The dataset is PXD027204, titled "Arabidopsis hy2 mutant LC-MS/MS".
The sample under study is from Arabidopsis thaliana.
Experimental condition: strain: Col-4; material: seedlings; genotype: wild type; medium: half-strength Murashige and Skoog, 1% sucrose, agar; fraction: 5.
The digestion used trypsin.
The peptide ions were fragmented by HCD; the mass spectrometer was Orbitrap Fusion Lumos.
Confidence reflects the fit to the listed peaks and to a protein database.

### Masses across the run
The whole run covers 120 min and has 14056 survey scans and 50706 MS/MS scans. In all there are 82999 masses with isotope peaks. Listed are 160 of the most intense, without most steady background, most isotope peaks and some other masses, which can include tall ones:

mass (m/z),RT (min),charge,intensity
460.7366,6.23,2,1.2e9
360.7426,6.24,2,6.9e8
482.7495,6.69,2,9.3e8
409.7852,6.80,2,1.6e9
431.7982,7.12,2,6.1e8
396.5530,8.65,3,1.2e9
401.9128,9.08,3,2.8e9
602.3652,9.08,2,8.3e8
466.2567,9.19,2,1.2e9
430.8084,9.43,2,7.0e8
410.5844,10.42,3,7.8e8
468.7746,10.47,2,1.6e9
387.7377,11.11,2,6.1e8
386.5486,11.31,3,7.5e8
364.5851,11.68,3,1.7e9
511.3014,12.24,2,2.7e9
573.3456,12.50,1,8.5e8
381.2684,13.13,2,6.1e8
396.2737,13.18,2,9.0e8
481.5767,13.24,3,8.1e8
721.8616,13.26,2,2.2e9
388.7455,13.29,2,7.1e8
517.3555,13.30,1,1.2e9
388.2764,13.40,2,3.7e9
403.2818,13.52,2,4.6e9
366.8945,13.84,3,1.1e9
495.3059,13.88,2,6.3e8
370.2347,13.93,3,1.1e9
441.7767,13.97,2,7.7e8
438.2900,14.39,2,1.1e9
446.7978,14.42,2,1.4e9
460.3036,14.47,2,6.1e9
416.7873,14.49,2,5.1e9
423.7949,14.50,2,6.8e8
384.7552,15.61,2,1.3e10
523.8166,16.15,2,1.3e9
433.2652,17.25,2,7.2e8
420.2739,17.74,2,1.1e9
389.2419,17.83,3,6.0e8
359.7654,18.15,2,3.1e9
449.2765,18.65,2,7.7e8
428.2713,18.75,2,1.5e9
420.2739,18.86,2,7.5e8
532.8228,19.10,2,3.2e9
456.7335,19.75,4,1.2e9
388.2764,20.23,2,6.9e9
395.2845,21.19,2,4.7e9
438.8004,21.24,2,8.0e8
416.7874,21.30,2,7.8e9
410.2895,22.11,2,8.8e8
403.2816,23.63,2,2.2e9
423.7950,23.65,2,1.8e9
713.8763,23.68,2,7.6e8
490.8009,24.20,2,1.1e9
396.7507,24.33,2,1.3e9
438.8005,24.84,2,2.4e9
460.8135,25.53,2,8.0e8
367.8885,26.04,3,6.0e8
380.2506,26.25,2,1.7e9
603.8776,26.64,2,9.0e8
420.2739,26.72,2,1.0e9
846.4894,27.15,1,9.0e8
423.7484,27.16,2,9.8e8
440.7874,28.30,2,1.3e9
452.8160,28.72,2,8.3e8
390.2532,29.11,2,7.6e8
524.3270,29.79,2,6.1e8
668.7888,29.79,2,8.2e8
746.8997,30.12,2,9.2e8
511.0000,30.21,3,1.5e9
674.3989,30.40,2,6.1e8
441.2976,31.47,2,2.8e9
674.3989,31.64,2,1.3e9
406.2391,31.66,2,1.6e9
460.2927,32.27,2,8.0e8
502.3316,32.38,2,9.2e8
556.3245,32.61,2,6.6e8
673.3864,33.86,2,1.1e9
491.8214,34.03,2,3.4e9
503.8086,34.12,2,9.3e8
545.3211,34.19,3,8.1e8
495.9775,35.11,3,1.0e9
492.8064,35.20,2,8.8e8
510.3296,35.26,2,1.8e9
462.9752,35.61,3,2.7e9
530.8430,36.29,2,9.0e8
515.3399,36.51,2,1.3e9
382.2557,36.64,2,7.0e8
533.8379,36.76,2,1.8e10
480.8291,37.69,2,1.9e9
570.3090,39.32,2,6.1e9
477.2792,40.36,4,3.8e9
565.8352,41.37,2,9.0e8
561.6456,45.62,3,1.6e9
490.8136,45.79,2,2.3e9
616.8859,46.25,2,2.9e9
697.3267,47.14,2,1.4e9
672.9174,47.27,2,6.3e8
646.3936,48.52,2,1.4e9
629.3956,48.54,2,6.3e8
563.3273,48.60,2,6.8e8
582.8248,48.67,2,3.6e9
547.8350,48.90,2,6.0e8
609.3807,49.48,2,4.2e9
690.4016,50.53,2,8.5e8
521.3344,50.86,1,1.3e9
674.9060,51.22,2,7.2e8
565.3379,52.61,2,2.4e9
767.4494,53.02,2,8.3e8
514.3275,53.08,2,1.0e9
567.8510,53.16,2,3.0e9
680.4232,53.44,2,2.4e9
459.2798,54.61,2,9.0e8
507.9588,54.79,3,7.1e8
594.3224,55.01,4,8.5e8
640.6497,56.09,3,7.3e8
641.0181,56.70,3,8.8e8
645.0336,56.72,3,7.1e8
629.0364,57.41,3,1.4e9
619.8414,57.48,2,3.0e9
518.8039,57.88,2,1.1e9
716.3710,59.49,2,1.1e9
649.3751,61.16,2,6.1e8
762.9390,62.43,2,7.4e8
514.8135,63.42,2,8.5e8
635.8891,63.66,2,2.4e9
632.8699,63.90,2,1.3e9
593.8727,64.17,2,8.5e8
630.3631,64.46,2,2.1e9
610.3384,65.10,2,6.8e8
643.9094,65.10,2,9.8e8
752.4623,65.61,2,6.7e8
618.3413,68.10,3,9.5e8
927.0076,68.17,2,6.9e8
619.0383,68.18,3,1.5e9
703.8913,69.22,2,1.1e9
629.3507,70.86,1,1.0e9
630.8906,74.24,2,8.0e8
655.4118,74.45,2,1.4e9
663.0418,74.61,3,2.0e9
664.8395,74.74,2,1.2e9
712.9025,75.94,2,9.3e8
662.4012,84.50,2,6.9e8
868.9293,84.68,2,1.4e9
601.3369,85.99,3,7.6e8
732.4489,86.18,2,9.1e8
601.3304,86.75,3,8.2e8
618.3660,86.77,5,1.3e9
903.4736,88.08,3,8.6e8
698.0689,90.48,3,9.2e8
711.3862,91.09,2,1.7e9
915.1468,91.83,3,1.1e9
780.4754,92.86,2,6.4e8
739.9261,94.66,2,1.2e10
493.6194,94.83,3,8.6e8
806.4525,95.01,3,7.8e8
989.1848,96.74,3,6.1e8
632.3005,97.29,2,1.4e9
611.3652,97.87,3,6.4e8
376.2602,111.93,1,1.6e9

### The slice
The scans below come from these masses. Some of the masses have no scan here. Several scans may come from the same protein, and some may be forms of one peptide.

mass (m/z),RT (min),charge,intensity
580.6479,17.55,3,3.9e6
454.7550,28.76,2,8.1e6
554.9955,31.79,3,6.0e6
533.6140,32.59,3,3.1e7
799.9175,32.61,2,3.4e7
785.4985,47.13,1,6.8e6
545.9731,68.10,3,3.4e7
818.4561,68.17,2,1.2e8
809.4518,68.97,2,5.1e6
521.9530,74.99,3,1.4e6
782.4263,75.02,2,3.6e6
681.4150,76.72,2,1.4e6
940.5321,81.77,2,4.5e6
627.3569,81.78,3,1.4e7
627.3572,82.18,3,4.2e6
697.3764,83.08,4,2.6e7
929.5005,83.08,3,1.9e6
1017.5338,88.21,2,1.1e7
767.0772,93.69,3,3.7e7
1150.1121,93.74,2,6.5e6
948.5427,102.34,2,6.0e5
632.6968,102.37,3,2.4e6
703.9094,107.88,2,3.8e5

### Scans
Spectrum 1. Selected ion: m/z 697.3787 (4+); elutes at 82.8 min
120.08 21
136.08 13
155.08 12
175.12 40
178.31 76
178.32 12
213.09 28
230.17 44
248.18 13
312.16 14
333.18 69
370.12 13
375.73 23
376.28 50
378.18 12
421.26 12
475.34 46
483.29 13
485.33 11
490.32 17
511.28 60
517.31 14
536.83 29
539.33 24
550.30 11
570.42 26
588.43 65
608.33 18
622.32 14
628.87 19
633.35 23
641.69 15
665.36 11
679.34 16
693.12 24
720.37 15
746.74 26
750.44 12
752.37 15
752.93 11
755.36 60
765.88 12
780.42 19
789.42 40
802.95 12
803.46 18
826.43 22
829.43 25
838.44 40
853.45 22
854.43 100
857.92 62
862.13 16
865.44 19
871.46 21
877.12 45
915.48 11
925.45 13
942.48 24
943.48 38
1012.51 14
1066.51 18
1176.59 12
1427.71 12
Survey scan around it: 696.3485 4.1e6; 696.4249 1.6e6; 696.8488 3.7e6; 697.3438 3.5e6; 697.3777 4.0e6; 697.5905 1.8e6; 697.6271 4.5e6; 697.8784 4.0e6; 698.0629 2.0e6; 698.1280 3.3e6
Peak labels: 175.12 is y1; 421.26 is y3; 550.30 is y4; 679.34 is y5; 865.44 is y7; 765.88 is y13(2+); 857.92 is y15(2+); 829.43 is y23(3+); 633.35 is b5; 803.46 is b7; 536.83 is b9(2+); 628.87 is b11(2+); 789.42 is b21(3+); 838.44 is b22(3+); 871.46 is b23(3+); 1012.51 is y18-NH3(2+); 693.12 is precursor-NH3(4+); 120.08 is imm. F; 230.17 is whole tag
Rank 1: [+229.1629]-AGFGALGIRPSPPGREESVEEFVR, 0.90
Source protein: Protoporphyrinogen oxidase 1, chloroplastic (PPOX1, P55826)

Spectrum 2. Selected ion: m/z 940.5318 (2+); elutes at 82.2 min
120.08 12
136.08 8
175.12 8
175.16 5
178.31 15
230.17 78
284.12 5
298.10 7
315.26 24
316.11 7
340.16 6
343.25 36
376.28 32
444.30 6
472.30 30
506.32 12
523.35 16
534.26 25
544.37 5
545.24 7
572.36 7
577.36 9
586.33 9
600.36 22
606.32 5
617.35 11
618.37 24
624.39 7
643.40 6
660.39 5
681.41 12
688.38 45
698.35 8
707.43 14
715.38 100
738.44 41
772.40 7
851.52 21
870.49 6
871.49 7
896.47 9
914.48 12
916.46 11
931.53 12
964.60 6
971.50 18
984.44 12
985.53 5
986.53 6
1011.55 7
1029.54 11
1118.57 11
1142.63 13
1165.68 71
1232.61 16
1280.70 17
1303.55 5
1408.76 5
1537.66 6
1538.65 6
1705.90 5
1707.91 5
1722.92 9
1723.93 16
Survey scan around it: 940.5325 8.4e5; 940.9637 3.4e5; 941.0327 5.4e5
Peak labels: 376.28 is y1; 523.35 is y2; 624.39 is y3; 681.41 is y4; 738.44 is y5; 851.52 is y6; 964.60 is y7; 1165.68 is y10; 1280.70 is y11; 1408.76 is y12; 343.25 is b1; 472.30 is b2; 600.36 is b3; 715.38 is b4; 772.40 is b5; 916.46 is b7; 1029.54 is b8; 1142.63 is b9; 506.32 is y2-NH3; 315.26 is a1; 444.30 is a2; 572.36 is a3; 931.53 is precursor-H2O(2+); 120.08 is imm. F; 230.17 is whole tag
Rank 1: [+229.1629]-LEQN[+0.9840]GGSIIGGTFK[+229.1629], 0.99
Source protein: Protoporphyrinogen oxidase 1, chloroplastic (PPOX1, P55826)

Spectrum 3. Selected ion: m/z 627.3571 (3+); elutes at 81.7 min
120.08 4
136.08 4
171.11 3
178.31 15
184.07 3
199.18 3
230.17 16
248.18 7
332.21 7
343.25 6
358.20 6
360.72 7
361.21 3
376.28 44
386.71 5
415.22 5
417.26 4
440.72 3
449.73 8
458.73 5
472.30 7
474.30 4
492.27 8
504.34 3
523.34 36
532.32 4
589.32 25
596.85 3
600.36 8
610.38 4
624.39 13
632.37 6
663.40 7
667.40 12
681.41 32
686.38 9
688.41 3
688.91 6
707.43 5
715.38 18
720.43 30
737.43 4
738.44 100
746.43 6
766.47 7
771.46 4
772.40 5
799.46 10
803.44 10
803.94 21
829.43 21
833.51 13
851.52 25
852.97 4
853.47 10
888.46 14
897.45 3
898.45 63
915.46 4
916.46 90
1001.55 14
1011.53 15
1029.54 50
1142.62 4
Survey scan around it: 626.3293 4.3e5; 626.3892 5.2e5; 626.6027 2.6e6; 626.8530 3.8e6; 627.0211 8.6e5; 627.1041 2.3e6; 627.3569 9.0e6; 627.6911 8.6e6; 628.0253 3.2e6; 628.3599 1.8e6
Same neutral mass as scan 2, at another charge. The peaks in common include that scan's b8, b9, y1, y2, y3, y4, y5 and y6.
Peak labels: 376.28 is y1; 523.34 is y2; 624.39 is y3; 681.41 is y4; 738.44 is y5; 851.52 is y6; 343.25 is b1; 472.30 is b2; 600.36 is b3; 715.38 is b4; 772.40 is b5; 829.43 is b6; 916.46 is b7; 1029.54 is b8; 1142.62 is b9; 663.40 is y4-H2O; 332.21 is y4-H2O(2+); 720.43 is y5-H2O; 360.72 is y5-H2O(2+); 833.51 is y6-H2O; 417.26 is y6-H2O(2+); 474.30 is y7-NH3(2+); 898.45 is b7-H2O; 1011.53 is b8-H2O; 888.46 is a7; 1001.55 is a8; 171.11 is IG internal; 120.08 is imm. F; 230.17 is whole tag
Rank 1: [+229.1629]-LEQN[+0.9840]GGSIIGGTFK[+229.1629], 0.99
Source protein: Protoporphyrinogen oxidase 1, chloroplastic (PPOX1, P55826)

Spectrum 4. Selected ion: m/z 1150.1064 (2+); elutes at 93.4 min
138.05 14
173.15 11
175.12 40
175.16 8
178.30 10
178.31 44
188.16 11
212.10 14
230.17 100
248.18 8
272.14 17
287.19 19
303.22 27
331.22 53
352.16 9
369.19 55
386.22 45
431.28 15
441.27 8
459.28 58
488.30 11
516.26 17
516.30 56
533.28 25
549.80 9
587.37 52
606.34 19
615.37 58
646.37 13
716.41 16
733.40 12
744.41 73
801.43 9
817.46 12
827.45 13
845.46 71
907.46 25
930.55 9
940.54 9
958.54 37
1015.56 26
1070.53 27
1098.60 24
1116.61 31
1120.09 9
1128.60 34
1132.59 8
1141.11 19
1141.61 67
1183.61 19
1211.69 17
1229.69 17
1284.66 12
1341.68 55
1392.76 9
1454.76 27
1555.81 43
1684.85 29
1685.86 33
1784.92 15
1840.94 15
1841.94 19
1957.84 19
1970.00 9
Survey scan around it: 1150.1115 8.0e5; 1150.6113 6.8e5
Peak labels: 175.12 is y1; 386.22 is y3; 533.28 is y4; 646.37 is y5; 733.40 is y6; 907.46 is y8; 1070.53 is y9; 1183.61 is y10; 1284.66 is y11; 1341.68 is y12; 1454.76 is y13; 1555.81 is y14; 1684.85 is y15; 1840.94 is y17; 331.22 is b1; 459.28 is b2; 516.30 is b3; 615.37 is b4; 744.41 is b5; 845.46 is b6; 958.54 is b7; 1015.56 is b8; 1116.61 is b9; 1229.69 is b10; 1392.76 is b11; 272.14 is y2-NH3; 369.19 is y3-NH3; 516.26 is y4-NH3; 441.27 is b2-H2O; 827.45 is b6-H2O; 940.54 is b7-H2O; 1098.60 is b9-H2O; 1211.69 is b10-H2O; 303.22 is a1; 431.28 is a2; 488.30 is a3; 587.37 is a4; 716.41 is a5; 817.46 is a6; 930.55 is a7; 1141.11 is precursor-H2O(2+); 1141.61 is precursor-NH3(2+); 212.10 is PN internal; 230.17 is whole tag; 1685.86 is y15+i; 1841.94 is y17+i
Rank 1: [+229.1629]-TQGVETLGTIYSSSLFPNR, 0.90
Source protein: Protoporphyrinogen oxidase 1, chloroplastic (PPOX1, P55826)

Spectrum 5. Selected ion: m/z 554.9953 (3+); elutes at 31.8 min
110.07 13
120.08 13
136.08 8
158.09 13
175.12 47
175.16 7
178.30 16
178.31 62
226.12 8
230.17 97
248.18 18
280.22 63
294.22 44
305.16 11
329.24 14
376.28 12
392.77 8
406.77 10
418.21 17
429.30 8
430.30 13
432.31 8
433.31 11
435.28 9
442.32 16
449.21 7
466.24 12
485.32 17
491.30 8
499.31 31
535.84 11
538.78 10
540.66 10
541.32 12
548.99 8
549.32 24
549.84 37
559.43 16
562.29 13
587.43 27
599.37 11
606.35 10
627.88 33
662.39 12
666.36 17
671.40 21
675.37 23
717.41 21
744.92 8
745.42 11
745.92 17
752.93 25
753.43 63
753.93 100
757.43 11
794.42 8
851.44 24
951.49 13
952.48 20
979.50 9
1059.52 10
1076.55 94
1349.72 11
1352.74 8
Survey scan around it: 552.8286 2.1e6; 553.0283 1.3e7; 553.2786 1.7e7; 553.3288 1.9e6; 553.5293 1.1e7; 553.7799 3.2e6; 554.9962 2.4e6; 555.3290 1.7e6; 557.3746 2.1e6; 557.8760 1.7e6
Peak labels: 175.12 is y1; 466.24 is y4; 666.36 is y6; 794.42 is y7; 851.44 is y8; 979.50 is y9; 1076.55 is y10; 538.78 is y10(2+); 587.43 is b1; 294.22 is b1(2+); 406.77 is b3(2+); 435.28 is b4(2+); 499.31 is b5(2+); 549.84 is b6(2+); 599.37 is b7(2+); 627.88 is b8(2+); 671.40 is b9(2+); 158.09 is y1-NH3; 305.16 is y2-NH3; 449.21 is y4-NH3; 1059.52 is y10-NH3; 541.32 is b6-NH3(2+); 662.39 is b9-H2O(2+); 559.43 is a1; 548.99 is precursor-H2O(3+); 549.32 is precursor-NH3(3+); 226.12 is PQ internal; 120.08 is imm. F; 230.17 is whole tag
Rank 1: [+229.1629]-K[+229.1629]PQGQTVGSFR, 0.99
Source protein: Protoporphyrinogen oxidase 1, chloroplastic (PPOX1, P55826)

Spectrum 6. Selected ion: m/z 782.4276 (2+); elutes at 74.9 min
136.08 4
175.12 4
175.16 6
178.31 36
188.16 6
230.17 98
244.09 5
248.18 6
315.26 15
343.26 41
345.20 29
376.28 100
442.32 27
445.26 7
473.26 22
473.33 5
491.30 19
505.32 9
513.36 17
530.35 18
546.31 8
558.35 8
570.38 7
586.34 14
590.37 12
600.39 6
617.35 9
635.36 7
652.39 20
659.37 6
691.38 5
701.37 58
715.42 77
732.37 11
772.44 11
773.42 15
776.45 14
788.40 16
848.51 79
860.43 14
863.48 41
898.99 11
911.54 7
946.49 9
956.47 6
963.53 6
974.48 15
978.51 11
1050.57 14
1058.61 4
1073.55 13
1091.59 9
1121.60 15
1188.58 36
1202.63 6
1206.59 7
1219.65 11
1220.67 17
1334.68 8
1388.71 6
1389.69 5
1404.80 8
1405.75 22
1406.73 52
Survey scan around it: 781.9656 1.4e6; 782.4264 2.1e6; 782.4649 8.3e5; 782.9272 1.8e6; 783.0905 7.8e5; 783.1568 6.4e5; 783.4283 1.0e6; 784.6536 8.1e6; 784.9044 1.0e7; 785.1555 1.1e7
Peak labels: 376.28 is y1; 491.30 is y2; 590.37 is y3; 776.45 is y4; 863.48 is y5; 978.51 is y6; 1091.59 is y7; 1219.65 is y8; 345.20 is b1; 473.26 is b2; 586.34 is b3; 701.37 is b4; 788.40 is b5; 974.48 is b6; 1073.55 is b7; 1188.58 is b8; 1202.63 is y8-NH3; 956.47 is b6-H2O; 445.26 is a2; 558.35 is a3; 946.49 is a6; 773.42 is precursor-H2O(2+); 230.17 is whole tag
Rank 1: [+229.1629]-DQLDSWVDK[+229.1629], 0.99
Source protein: 26S proteasome non-ATPase regulatory subunit 13 homolog A (RPN9A, Q8RWF0) (or a close relative)
Probable co-eluting peptide: [+229.1629]-LVASDPVFEK[+229.1629], charge 2, m/z 781.96; its peaks: 442.32 is b2; 505.32 is y2; 513.36 is b3; 600.39 is b4; 652.39 is y3; 715.42 is b5; 848.51 is y5; 911.54 is b7; 963.53 is y6; 1050.57 is y7; 1058.61 is b8; 1121.60 is y8; 1220.67 is y9

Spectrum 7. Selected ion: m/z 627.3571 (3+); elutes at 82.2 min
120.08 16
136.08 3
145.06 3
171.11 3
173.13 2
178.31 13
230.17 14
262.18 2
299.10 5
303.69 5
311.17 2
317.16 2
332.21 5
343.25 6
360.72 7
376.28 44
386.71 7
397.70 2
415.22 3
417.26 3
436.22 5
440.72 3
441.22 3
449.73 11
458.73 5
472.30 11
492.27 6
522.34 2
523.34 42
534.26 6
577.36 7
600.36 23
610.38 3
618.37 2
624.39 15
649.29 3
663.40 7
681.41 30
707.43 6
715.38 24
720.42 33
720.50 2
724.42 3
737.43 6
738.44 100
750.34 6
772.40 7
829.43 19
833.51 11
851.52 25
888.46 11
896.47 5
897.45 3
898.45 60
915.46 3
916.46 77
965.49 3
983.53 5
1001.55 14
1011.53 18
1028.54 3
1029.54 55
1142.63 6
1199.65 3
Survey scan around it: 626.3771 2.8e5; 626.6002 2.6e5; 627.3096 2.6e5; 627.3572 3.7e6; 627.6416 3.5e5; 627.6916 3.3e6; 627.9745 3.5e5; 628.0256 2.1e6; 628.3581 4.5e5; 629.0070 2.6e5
The same precursor as scan 3. Shared peaks include scan 3's b8, b9, y1, y2, y3, y4, y5 and y6.
Peak labels: 376.28 is y1; 523.34 is y2; 262.18 is y2(2+); 624.39 is y3; 681.41 is y4; 738.44 is y5; 851.52 is y6; 343.25 is b1; 472.30 is b2; 600.36 is b3; 715.38 is b4; 772.40 is b5; 829.43 is b6; 916.46 is b7; 1029.54 is b8; 1142.63 is b9; 1199.65 is b10; 303.69 is y3-H2O(2+); 663.40 is y4-H2O; 332.21 is y4-H2O(2+); 720.42 is y5-H2O; 360.72 is y5-H2O(2+); 833.51 is y6-H2O; 417.26 is y6-H2O(2+); 898.45 is b7-H2O; 1011.53 is b8-H2O; 888.46 is a7; 1001.55 is a8; 145.06 is GS internal; 171.11 is IG internal; 120.08 is imm. F; 230.17 is whole tag
Rank 1: [+229.1629]-LEQN[+0.9840]GGSIIGGTFK[+229.1629], 0.99
Source protein: Protoporphyrinogen oxidase 1, chloroplastic (PPOX1, P55826)

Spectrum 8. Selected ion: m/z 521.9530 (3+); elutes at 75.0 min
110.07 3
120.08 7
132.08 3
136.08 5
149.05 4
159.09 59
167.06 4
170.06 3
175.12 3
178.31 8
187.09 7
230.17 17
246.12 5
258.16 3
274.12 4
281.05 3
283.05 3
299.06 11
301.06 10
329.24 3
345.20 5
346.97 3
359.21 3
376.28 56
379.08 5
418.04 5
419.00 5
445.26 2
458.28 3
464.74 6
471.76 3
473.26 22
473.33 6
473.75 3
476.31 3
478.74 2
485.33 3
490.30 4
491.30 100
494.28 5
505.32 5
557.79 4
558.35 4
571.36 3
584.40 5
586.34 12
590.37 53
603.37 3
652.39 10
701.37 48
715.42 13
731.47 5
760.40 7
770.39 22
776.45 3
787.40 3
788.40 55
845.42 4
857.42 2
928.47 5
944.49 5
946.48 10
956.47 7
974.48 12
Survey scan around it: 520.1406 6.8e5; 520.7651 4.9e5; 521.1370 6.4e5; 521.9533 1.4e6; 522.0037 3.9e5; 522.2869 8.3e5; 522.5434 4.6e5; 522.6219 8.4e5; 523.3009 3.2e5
Same neutral mass as scan 6, at another charge and at about the same time. Recurring here: scan 6's b3, b4, b5, b6, y1, y2, y3 and y4.
Peak labels: 376.28 is y1; 491.30 is y2; 590.37 is y3; 776.45 is y4; 345.20 is b1; 473.26 is b2; 586.34 is b3; 701.37 is b4; 788.40 is b5; 974.48 is b6; 770.39 is b5-H2O; 956.47 is b6-H2O; 445.26 is a2; 558.35 is a3; 760.40 is a5; 946.48 is a6; 246.12 is SW-CO internal; 274.12 is SW internal; 159.09 is imm. W; 230.17 is whole tag
Rank 1: [+229.1629]-DQLDSWVDK[+229.1629], 0.99
Source protein: 26S proteasome non-ATPase regulatory subunit 13 homolog A (RPN9A, Q8RWF0) (or a close relative)

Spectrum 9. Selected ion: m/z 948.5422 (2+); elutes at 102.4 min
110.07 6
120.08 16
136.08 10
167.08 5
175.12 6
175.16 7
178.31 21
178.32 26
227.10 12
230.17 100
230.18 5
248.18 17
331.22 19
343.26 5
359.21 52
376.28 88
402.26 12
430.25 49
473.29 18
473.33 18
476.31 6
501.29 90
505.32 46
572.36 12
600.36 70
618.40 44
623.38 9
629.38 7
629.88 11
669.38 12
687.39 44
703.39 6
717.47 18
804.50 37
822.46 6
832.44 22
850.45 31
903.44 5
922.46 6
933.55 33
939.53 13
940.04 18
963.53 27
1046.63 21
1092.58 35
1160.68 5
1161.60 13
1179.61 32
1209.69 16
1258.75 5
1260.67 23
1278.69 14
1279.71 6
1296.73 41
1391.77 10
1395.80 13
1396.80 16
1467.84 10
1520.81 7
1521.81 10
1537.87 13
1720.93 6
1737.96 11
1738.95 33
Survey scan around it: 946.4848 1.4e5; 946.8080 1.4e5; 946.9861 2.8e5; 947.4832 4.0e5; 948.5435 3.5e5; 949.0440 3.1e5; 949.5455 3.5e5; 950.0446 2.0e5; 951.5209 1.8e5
Peak labels: 376.28 is y1; 505.32 is y2; 618.40 is y3; 717.47 is y4; 804.50 is y5; 933.55 is y6; 1046.63 is y7; 1209.69 is y8; 1296.73 is y9; 1395.80 is y10; 1537.87 is y12; 359.21 is b1; 430.25 is b2; 501.29 is b3; 600.36 is b4; 687.39 is b5; 850.45 is b6; 963.53 is b7; 1092.58 is b8; 1179.61 is b9; 1278.69 is b10; 1391.77 is b11; 1520.81 is b12; 1279.71 is y9-NH3; 669.38 is b5-H2O; 832.44 is b6-H2O; 1161.60 is b9-H2O; 1260.67 is b10-H2O; 331.22 is a1; 402.26 is a2; 473.29 is a3; 572.36 is a4; 822.46 is a6; 939.53 is precursor-H2O(2+); 136.08 is imm. Y; 230.17 is whole tag; 940.04 is precursor-H2O(2+)+i; 1396.80 is y10+i; 1521.81 is b12+i
Rank 1: [+229.1629]-EAAVSYLESVIEK[+229.1629], 0.99
Source protein: 26S proteasome non-ATPase regulatory subunit 13 homolog A (RPN9A, Q8RWF0)

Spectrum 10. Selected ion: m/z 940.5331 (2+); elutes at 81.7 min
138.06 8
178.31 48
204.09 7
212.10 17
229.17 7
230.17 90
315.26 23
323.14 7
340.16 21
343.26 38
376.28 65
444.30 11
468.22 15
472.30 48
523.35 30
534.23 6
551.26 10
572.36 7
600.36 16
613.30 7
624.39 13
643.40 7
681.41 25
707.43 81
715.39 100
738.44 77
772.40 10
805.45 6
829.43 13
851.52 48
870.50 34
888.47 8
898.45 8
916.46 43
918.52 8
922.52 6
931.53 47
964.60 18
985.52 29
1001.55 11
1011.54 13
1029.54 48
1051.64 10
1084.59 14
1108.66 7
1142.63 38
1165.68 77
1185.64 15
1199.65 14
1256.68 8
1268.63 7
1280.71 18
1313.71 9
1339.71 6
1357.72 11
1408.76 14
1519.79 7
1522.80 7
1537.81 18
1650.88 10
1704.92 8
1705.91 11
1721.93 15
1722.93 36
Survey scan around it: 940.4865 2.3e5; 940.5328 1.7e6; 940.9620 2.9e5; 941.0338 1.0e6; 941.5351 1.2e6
Same neutral mass as scan 3, in a different charge state and at about the same time. The peaks in common include that scan's b8, b9, y1, y2, y3, y4, y5 and y6.
Peak labels: 376.28 is y1; 523.35 is y2; 624.39 is y3; 681.41 is y4; 738.44 is y5; 851.52 is y6; 964.60 is y7; 1051.64 is y8; 1108.66 is y9; 1165.68 is y10; 1280.71 is y11; 1408.76 is y12; 1537.81 is y13; 343.26 is b1; 472.30 is b2; 600.36 is b3; 715.39 is b4; 772.40 is b5; 829.43 is b6; 916.46 is b7; 1029.54 is b8; 1142.63 is b9; 1199.65 is b10; 1256.68 is b11; 1357.72 is b12; 1519.79 is y13-H2O; 898.45 is b7-H2O; 1011.54 is b8-H2O; 1339.71 is b12-H2O; 315.26 is a1; 444.30 is a2; 572.36 is a3; 888.47 is a7; 1001.55 is a8; 931.53 is precursor-H2O(2+); 230.17 is whole tag
Rank 1: [+229.1629]-LEQN[+0.9840]GGSIIGGTFK[+229.1629], 0.99
Source protein: Protoporphyrinogen oxidase 1, chloroplastic (PPOX1, P55826)

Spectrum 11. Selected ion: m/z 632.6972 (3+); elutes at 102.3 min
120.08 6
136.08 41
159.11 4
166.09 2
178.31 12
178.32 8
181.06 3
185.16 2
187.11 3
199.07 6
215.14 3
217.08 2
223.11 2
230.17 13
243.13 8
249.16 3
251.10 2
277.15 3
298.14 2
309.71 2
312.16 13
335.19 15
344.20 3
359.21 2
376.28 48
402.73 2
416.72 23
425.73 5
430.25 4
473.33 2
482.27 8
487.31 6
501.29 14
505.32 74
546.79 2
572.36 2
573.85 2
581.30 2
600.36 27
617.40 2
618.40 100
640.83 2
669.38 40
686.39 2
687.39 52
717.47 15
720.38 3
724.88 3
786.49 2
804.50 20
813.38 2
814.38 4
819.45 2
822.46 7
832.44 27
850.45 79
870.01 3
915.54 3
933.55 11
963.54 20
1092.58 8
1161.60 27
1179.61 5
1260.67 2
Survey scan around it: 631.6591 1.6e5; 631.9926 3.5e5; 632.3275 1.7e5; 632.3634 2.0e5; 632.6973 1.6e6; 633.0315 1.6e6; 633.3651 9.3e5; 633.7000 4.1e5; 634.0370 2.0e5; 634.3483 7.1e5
The same neutral mass as scan 9, at another charge and at about the same time. Recurring here: scan 9's b8, b9, y1, y2, y3, y4, y5 and y6.
Peak labels: 376.28 is y1; 505.32 is y2; 618.40 is y3; 309.71 is y3(2+); 717.47 is y4; 804.50 is y5; 933.55 is y6; 359.21 is b1; 430.25 is b2; 501.29 is b3; 600.36 is b4; 687.39 is b5; 850.45 is b6; 963.54 is b7; 1092.58 is b8; 1179.61 is b9; 487.31 is y2-H2O; 786.49 is y5-H2O; 915.54 is y6-H2O; 669.38 is b5-H2O; 832.44 is b6-H2O; 1161.60 is b9-H2O; 1260.67 is b10-H2O; 572.36 is a4; 822.46 is a6; 159.11 is VS-CO internal; 187.11 is VS internal; 199.07 is ES-H2O internal; 215.14 is LE-CO internal; 217.08 is ES internal; 223.11 is SY-CO internal; 243.13 is LE internal; 249.16 is YL-CO internal; 251.10 is SY internal; 277.15 is YL internal; 136.08 is imm. Y; 230.17 is whole tag
Rank 1: [+229.1629]-EAAVSYLESVIEK[+229.1629], 0.99
Source protein: 26S proteasome non-ATPase regulatory subunit 13 homolog A (RPN9A, Q8RWF0)

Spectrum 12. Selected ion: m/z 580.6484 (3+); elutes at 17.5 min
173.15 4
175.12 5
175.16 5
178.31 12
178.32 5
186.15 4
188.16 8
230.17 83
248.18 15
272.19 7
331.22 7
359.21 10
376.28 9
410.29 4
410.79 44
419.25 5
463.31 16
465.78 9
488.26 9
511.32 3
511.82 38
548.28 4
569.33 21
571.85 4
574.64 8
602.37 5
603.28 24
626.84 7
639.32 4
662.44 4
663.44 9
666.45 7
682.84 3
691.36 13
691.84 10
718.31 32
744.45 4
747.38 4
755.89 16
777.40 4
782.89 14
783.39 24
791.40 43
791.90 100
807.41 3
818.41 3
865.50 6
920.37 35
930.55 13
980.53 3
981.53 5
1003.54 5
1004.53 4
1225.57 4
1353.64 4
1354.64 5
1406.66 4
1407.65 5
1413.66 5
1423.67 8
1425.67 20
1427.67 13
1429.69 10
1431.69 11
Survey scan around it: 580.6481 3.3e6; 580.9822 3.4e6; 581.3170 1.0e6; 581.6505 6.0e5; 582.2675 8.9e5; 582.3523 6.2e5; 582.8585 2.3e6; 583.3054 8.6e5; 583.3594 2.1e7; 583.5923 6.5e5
Peak labels: 376.28 is y1; 463.31 is y2; 410.79 is y3(2+); 511.82 is y5(2+); 569.33 is y6(2+); 626.84 is y7(2+); 691.36 is y8(2+); 359.21 is b1; 488.26 is b2; 603.28 is b3; 718.31 is b4; 920.37 is b6; 639.32 is b7(2+); 682.84 is b8(2+); 331.22 is a1; 574.64 is precursor-H2O(3+); 230.17 is whole tag
Rank 1: [+229.1629]-EEDDSDK[+229.1629]SK[+229.1629], 0.99
Source protein: High mobility group B protein 4 (HMGB4, Q42344)
Probable co-eluting peptide: [+229.1629]-IATSAAANGR, charge 2, m/z 580.83; its peaks: 175.12 is y1; 602.37 is b4; 744.45 is b6; 747.38 is y8; 818.41 is y9

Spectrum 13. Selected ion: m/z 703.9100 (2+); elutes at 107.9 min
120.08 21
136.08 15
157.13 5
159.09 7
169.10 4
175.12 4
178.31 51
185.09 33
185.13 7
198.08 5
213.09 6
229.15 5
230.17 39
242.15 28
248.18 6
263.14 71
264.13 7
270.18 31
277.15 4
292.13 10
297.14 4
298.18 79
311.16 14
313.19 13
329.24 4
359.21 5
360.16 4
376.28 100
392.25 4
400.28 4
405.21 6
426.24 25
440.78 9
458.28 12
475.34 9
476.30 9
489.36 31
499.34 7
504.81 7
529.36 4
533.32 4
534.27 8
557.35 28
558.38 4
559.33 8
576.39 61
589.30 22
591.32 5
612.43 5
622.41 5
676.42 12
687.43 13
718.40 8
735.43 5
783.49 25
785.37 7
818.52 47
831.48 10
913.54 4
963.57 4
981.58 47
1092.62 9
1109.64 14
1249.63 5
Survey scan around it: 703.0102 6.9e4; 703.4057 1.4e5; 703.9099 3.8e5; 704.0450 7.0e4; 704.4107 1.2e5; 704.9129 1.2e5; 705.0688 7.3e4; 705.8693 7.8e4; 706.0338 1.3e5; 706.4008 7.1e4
Peak labels: 376.28 is y1; 489.36 is y2; 576.39 is y3; 818.52 is y5; 981.58 is y6; 1109.64 is y7; 185.09 is b2; 298.18 is b3; 426.24 is b4; 589.30 is b5; 558.38 is y3-H2O; 687.43 is y4-H2O; 963.57 is y6-H2O; 1092.62 is y7-NH3; 270.18 is a3; 157.13 is AL-CO internal; 185.13 is AL internal; 242.15 is LQ internal; 264.13 is QY-CO internal; 277.15 is YL internal; 292.13 is QY internal; 313.19 is ALQ internal; 405.21 is LQY internal; 136.08 is imm. Y; 230.17 is whole tag
Rank 1: [+42.0106]-AALQYLESLK[+229.1629], 0.99
Source protein: 26S proteasome non-ATPase regulatory subunit 13 homolog A (RPN9A, Q8RWF0)

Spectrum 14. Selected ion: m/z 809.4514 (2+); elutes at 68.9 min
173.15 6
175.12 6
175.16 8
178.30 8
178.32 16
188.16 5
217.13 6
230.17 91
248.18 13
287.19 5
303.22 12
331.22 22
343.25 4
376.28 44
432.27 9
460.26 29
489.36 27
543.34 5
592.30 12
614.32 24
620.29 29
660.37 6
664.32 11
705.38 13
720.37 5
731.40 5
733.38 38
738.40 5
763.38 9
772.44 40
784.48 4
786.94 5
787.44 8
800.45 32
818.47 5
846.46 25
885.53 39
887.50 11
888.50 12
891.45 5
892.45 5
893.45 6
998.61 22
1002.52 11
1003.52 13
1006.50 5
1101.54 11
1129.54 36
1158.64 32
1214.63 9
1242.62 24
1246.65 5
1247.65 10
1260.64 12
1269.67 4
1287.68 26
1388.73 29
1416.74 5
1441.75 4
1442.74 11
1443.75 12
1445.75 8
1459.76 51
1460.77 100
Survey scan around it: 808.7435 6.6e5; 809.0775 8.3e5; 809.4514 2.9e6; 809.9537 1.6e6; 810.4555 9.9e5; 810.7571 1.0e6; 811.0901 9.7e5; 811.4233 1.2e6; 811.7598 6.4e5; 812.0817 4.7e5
Peak labels: 376.28 is y1; 489.36 is y2; 772.44 is y5; 885.53 is y6; 998.61 is y7; 1158.64 is y8; 1287.68 is y9; 331.22 is b1; 460.26 is b2; 620.29 is b3; 733.38 is b4; 846.46 is b5; 1129.54 is b8; 1242.62 is b9; 1269.67 is y9-H2O; 303.22 is a1; 432.27 is a2; 592.30 is a3; 705.38 is a4; 818.47 is a5; 1101.54 is a8; 1214.63 is a9; 800.45 is precursor-H2O(2+); 230.17 is whole tag
Rank 1: [+229.1629]-TEC[+57.0215]LID[-18.0106]GELK[+229.1629], 0.75; or [+229.1629]-TEC[+57.0215]LIDGE[-18.0106]LK[+229.1629], 0.15
The fragments leave the site open.
Source protein: Protoporphyrinogen oxidase 1, chloroplastic (PPOX1, P55826)

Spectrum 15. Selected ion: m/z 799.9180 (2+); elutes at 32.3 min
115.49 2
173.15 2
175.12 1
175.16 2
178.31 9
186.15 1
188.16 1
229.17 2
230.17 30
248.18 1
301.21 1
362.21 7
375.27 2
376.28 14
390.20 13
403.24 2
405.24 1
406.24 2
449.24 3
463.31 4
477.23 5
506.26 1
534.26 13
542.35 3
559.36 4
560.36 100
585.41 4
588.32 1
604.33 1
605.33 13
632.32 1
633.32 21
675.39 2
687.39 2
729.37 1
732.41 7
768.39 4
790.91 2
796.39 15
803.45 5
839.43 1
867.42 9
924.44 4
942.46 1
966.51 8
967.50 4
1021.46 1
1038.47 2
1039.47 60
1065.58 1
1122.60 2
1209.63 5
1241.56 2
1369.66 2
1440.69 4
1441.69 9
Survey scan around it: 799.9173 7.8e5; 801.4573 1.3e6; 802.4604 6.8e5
Peak labels: 376.28 is y1; 463.31 is y2; 560.36 is y3; 675.39 is y4; 732.41 is y5; 803.45 is y6; 966.51 is y7; 1065.58 is y8; 1122.60 is y9; 1209.63 is y10; 390.20 is b1; 477.23 is b2; 534.26 is b3; 633.32 is b4; 796.39 is b5; 867.42 is b6; 924.44 is b7; 1039.47 is b8; 542.35 is y3-H2O; 1021.46 is b8-H2O; 362.21 is a1; 449.24 is a2; 506.26 is a3; 605.33 is a4; 768.39 is a5; 839.43 is a6; 790.91 is precursor-H2O(2+); 230.17 is whole tag
Rank 1: [+229.1629]-C[+57.0215]SGVYAGDPSK[+229.1629], 0.99
Source protein: Protoporphyrinogen oxidase 1, chloroplastic (PPOX1, P55826)

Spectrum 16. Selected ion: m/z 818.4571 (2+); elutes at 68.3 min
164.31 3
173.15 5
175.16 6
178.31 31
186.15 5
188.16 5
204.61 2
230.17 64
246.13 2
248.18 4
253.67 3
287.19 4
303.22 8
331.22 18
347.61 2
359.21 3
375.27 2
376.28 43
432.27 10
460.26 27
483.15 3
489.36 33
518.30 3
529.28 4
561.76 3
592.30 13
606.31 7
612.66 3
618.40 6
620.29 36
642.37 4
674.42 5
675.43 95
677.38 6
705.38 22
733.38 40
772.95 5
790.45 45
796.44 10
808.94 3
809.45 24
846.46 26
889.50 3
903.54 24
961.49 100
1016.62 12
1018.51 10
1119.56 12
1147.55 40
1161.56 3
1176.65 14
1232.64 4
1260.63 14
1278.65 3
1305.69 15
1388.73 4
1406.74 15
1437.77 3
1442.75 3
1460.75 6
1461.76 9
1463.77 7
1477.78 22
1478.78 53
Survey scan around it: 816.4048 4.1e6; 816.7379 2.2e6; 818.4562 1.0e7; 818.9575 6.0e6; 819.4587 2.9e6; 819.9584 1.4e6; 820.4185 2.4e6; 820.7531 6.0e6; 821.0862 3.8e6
Peak labels: 376.28 is y1; 489.36 is y2; 618.40 is y3; 675.43 is y4; 790.45 is y5; 903.54 is y6; 1016.62 is y7; 1176.65 is y8; 1305.69 is y9; 331.22 is b1; 460.26 is b2; 620.29 is b3; 733.38 is b4; 846.46 is b5; 961.49 is b6; 1018.51 is b7; 1147.55 is b8; 1260.63 is b9; 303.22 is a1; 432.27 is a2; 592.30 is a3; 705.38 is a4; 1119.56 is a8; 1232.64 is a9; 809.45 is precursor-H2O(2+); 230.17 is whole tag
Rank 1: [+229.1629]-TEC[+57.0215]LIDGELK[+229.1629], 0.99
Source protein: Protoporphyrinogen oxidase 1, chloroplastic (PPOX1, P55826)

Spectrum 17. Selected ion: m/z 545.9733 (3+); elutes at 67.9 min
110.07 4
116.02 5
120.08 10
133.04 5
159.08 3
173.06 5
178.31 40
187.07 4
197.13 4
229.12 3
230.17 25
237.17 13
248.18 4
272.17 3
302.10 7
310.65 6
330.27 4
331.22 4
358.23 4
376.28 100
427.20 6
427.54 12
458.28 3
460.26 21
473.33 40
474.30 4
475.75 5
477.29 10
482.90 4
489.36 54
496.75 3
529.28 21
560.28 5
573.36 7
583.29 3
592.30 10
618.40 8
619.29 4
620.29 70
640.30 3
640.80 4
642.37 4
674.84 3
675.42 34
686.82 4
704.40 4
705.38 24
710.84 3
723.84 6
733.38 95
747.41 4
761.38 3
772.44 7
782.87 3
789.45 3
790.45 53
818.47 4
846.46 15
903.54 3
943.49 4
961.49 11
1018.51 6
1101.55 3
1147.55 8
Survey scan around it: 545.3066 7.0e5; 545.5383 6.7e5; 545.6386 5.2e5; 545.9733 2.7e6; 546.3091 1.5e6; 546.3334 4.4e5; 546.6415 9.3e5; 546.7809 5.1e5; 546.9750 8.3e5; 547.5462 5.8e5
The same neutral mass as scan 16, in a different charge state and at about the same time. Recurring here: scan 16's b7, b8, y1, y2, y3, y4, y5 and y6.
Peak labels: 376.28 is y1; 489.36 is y2; 618.40 is y3; 675.42 is y4; 790.45 is y5; 903.54 is y6; 331.22 is b1; 460.26 is b2; 620.29 is b3; 733.38 is b4; 846.46 is b5; 961.49 is b6; 1018.51 is b7; 1147.55 is b8; 772.44 is y5-H2O; 592.30 is a3; 705.38 is a4; 818.47 is a5; 159.08 is GE-CO internal; 173.06 is DG internal; 187.07 is GE internal; 229.12 is ID internal; 302.10 is DGE internal; 133.04 is imm. C(cam); 230.17 is whole tag
Rank 1: [+229.1629]-TEC[+57.0215]LIDGELK[+229.1629], 0.99
Source protein: Protoporphyrinogen oxidase 1, chloroplastic (PPOX1, P55826)

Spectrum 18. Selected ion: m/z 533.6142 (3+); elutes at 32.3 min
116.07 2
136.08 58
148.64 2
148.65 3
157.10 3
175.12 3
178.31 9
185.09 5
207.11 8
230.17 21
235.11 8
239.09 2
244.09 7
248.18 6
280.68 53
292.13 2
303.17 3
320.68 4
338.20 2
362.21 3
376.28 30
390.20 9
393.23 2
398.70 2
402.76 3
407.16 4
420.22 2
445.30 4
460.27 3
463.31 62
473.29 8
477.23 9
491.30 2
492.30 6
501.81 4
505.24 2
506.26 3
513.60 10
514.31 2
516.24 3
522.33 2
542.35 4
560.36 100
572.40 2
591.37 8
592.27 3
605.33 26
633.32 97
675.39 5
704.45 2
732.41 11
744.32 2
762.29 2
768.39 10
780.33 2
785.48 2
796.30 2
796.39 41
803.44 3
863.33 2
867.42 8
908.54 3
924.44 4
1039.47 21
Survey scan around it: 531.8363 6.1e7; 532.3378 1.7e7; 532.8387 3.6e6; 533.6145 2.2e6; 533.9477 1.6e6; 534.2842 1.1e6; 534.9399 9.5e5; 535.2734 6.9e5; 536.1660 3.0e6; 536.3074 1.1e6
The same neutral mass as scan 15, at another charge and at about the same time. The peaks in common include that scan's b7, b8, y1, y2, y3, y4, y5 and y6.
Peak labels: 376.28 is y1; 463.31 is y2; 560.36 is y3; 280.68 is y3(2+); 675.39 is y4; 338.20 is y4(2+); 732.41 is y5; 803.44 is y6; 390.20 is b1; 477.23 is b2; 633.32 is b4; 796.39 is b5; 867.42 is b6; 924.44 is b7; 1039.47 is b8; 445.30 is y2-H2O; 542.35 is y3-H2O; 516.24 is b3-H2O; 362.21 is a1; 506.26 is a3; 605.33 is a4; 768.39 is a5; 157.10 is GV internal; 185.09 is PS internal; 207.11 is YA-CO internal; 235.11 is YA internal; 244.09 is AGD internal; 292.13 is YAG internal; 407.16 is YAGD internal; 136.08 is imm. Y; 230.17 is whole tag
Rank 1: [+229.1629]-C[+57.0215]SGVYAGDPSK[+229.1629], 0.99
Source protein: Protoporphyrinogen oxidase 1, chloroplastic (PPOX1, P55826)

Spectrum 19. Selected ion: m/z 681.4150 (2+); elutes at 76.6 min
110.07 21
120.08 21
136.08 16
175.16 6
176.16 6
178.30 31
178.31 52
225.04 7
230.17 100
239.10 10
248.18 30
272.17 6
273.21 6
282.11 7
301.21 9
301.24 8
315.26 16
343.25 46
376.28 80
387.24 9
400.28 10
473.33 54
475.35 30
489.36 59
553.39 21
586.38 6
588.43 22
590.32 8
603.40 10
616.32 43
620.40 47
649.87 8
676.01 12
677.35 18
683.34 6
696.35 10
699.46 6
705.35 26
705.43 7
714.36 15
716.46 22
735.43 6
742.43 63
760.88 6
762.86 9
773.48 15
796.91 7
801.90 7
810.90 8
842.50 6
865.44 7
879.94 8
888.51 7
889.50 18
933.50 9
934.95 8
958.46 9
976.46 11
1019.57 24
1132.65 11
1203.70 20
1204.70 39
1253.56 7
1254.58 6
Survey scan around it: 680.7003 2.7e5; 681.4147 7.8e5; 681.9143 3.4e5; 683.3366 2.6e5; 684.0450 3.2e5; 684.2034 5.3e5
Peak labels: 376.28 is y1; 473.33 is y2; 620.40 is y3; 735.43 is y4; 1019.57 is y8; 343.25 is b1; 400.28 is b2; 742.43 is b6; 889.50 is b7; 888.51 is y6-NH3; 315.26 is a1; 120.08 is imm. F; 230.17 is whole tag
Rank 1: [+229.1629]-IGGGLDFPK[+229.1629], 0.99
Source protein: 2-oxoadipate dioxygenase/decarboxylase (AT9943_LOCUS2270, A0A7G2DTF4)

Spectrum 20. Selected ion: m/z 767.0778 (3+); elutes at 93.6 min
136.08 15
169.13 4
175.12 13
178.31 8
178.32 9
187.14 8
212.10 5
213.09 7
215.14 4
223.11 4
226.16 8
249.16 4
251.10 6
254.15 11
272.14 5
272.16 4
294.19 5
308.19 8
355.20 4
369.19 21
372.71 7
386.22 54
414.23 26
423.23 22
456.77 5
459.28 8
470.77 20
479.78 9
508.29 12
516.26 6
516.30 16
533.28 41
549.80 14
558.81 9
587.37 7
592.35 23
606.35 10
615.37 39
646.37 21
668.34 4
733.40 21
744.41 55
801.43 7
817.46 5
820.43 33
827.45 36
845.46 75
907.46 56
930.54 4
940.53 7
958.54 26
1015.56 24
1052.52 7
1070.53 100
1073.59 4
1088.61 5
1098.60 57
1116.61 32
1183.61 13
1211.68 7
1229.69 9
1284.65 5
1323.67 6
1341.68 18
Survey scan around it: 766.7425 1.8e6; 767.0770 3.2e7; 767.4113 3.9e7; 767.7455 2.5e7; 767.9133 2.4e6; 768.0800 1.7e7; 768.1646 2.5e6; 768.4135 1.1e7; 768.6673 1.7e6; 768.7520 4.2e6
The same neutral mass as scan 4, at another charge and at about the same time. Shared peaks include scan 4's y4, y5, y6, y8, y9, y10, y11 and y12.
Peak labels: 175.12 is y1; 386.22 is y3; 533.28 is y4; 646.37 is y5; 733.40 is y6; 820.43 is y7; 907.46 is y8; 1070.53 is y9; 1183.61 is y10; 1284.65 is y11; 1341.68 is y12; 459.28 is b2; 516.30 is b3; 615.37 is b4; 744.41 is b5; 845.46 is b6; 958.54 is b7; 1015.56 is b8; 1116.61 is b9; 1229.69 is b10; 272.14 is y2-NH3; 369.19 is y3-NH3; 516.26 is y4-NH3; 1052.52 is y9-H2O; 1323.67 is y12-H2O; 827.45 is b6-H2O; 940.53 is b7-H2O; 1098.60 is b9-H2O; 1211.68 is b10-H2O; 587.37 is a4; 817.46 is a6; 930.54 is a7; 1088.61 is a9; 187.14 is TL-CO internal; 212.10 is PN internal; 215.14 is TL internal; 223.11 is YS-CO internal; 251.10 is YS internal; 254.15 is TLG-H2O internal; 272.16 is TLG internal; 136.08 is imm. Y
Rank 1: [+229.1629]-TQGVETLGTIYSSSLFPNR, 0.99
Source protein: Protoporphyrinogen oxidase 1, chloroplastic (PPOX1, P55826)

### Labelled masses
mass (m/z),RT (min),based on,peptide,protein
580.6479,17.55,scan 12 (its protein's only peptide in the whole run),[+229.1629]-EEDDSDK[+229.1629]SK[+229.1629],HMGB4 (rests on one peptide)
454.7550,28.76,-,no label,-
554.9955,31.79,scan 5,[+229.1629]-K[+229.1629]PQGQTVGSFR,PPOX1
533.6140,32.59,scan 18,[+229.1629]-C[+57.0215]SGVYAGDPSK[+229.1629],PPOX1
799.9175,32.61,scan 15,[+229.1629]-C[+57.0215]SGVYAGDPSK[+229.1629],PPOX1
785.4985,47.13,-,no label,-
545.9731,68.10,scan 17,[+229.1629]-TEC[+57.0215]LIDGELK[+229.1629],PPOX1
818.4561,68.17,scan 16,[+229.1629]-TEC[+57.0215]LIDGELK[+229.1629],PPOX1
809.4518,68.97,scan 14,[+229.1629]-TEC[+57.0215]LID[-18.0106]GELK[+229.1629] (site uncertain),PPOX1
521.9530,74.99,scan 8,[+229.1629]-DQLDSWVDK[+229.1629],RPN9A (or a close relative)
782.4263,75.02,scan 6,[+229.1629]-DQLDSWVDK[+229.1629],RPN9A (or a close relative)
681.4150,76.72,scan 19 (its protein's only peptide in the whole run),[+229.1629]-IGGGLDFPK[+229.1629],2-oxoadipate dioxygenase/decarboxylase (A0A7G2DTF4) (rests on one peptide)
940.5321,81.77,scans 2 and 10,[+229.1629]-LEQN[+0.9840]GGSIIGGTFK[+229.1629],PPOX1
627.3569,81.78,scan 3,[+229.1629]-LEQN[+0.9840]GGSIIGGTFK[+229.1629],PPOX1
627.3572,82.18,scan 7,[+229.1629]-LEQN[+0.9840]GGSIIGGTFK[+229.1629],PPOX1
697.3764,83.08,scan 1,[+229.1629]-AGFGALGIRPSPPGREESVEEFVR,PPOX1
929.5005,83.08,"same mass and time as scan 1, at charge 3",[+229.1629]-AGFGALGIRPSPPGREESVEEFVR,PPOX1
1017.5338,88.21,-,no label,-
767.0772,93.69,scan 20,[+229.1629]-TQGVETLGTIYSSSLFPNR,PPOX1
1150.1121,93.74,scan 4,[+229.1629]-TQGVETLGTIYSSSLFPNR,PPOX1
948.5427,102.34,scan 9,[+229.1629]-EAAVSYLESVIEK[+229.1629],RPN9A
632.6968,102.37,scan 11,[+229.1629]-EAAVSYLESVIEK[+229.1629],RPN9A
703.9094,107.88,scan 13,[+42.0106]-AALQYLESLK[+229.1629],RPN9A

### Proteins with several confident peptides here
- Scans 1, 2, 3, 4, 5, 7, 10, 14, 15, 16, 17, 18 and 20: 6 peptides of Protoporphyrinogen oxidase 1, chloroplastic (PPOX1, P55826). These scans cover residues 176-199, 215-225, 238-251, 270-280, 379-388 and 397-415 of its 537 residues.
- Scans 6, 8, 9, 11 and 13: 3 peptides of 26S proteasome non-ATPase regulatory subunit 13 homolog A (RPN9A, Q8RWF0). These scans cover residues 2-11, 90-102 and 360-368 of its 386 residues. 1 of the peptides could also come from a close relative.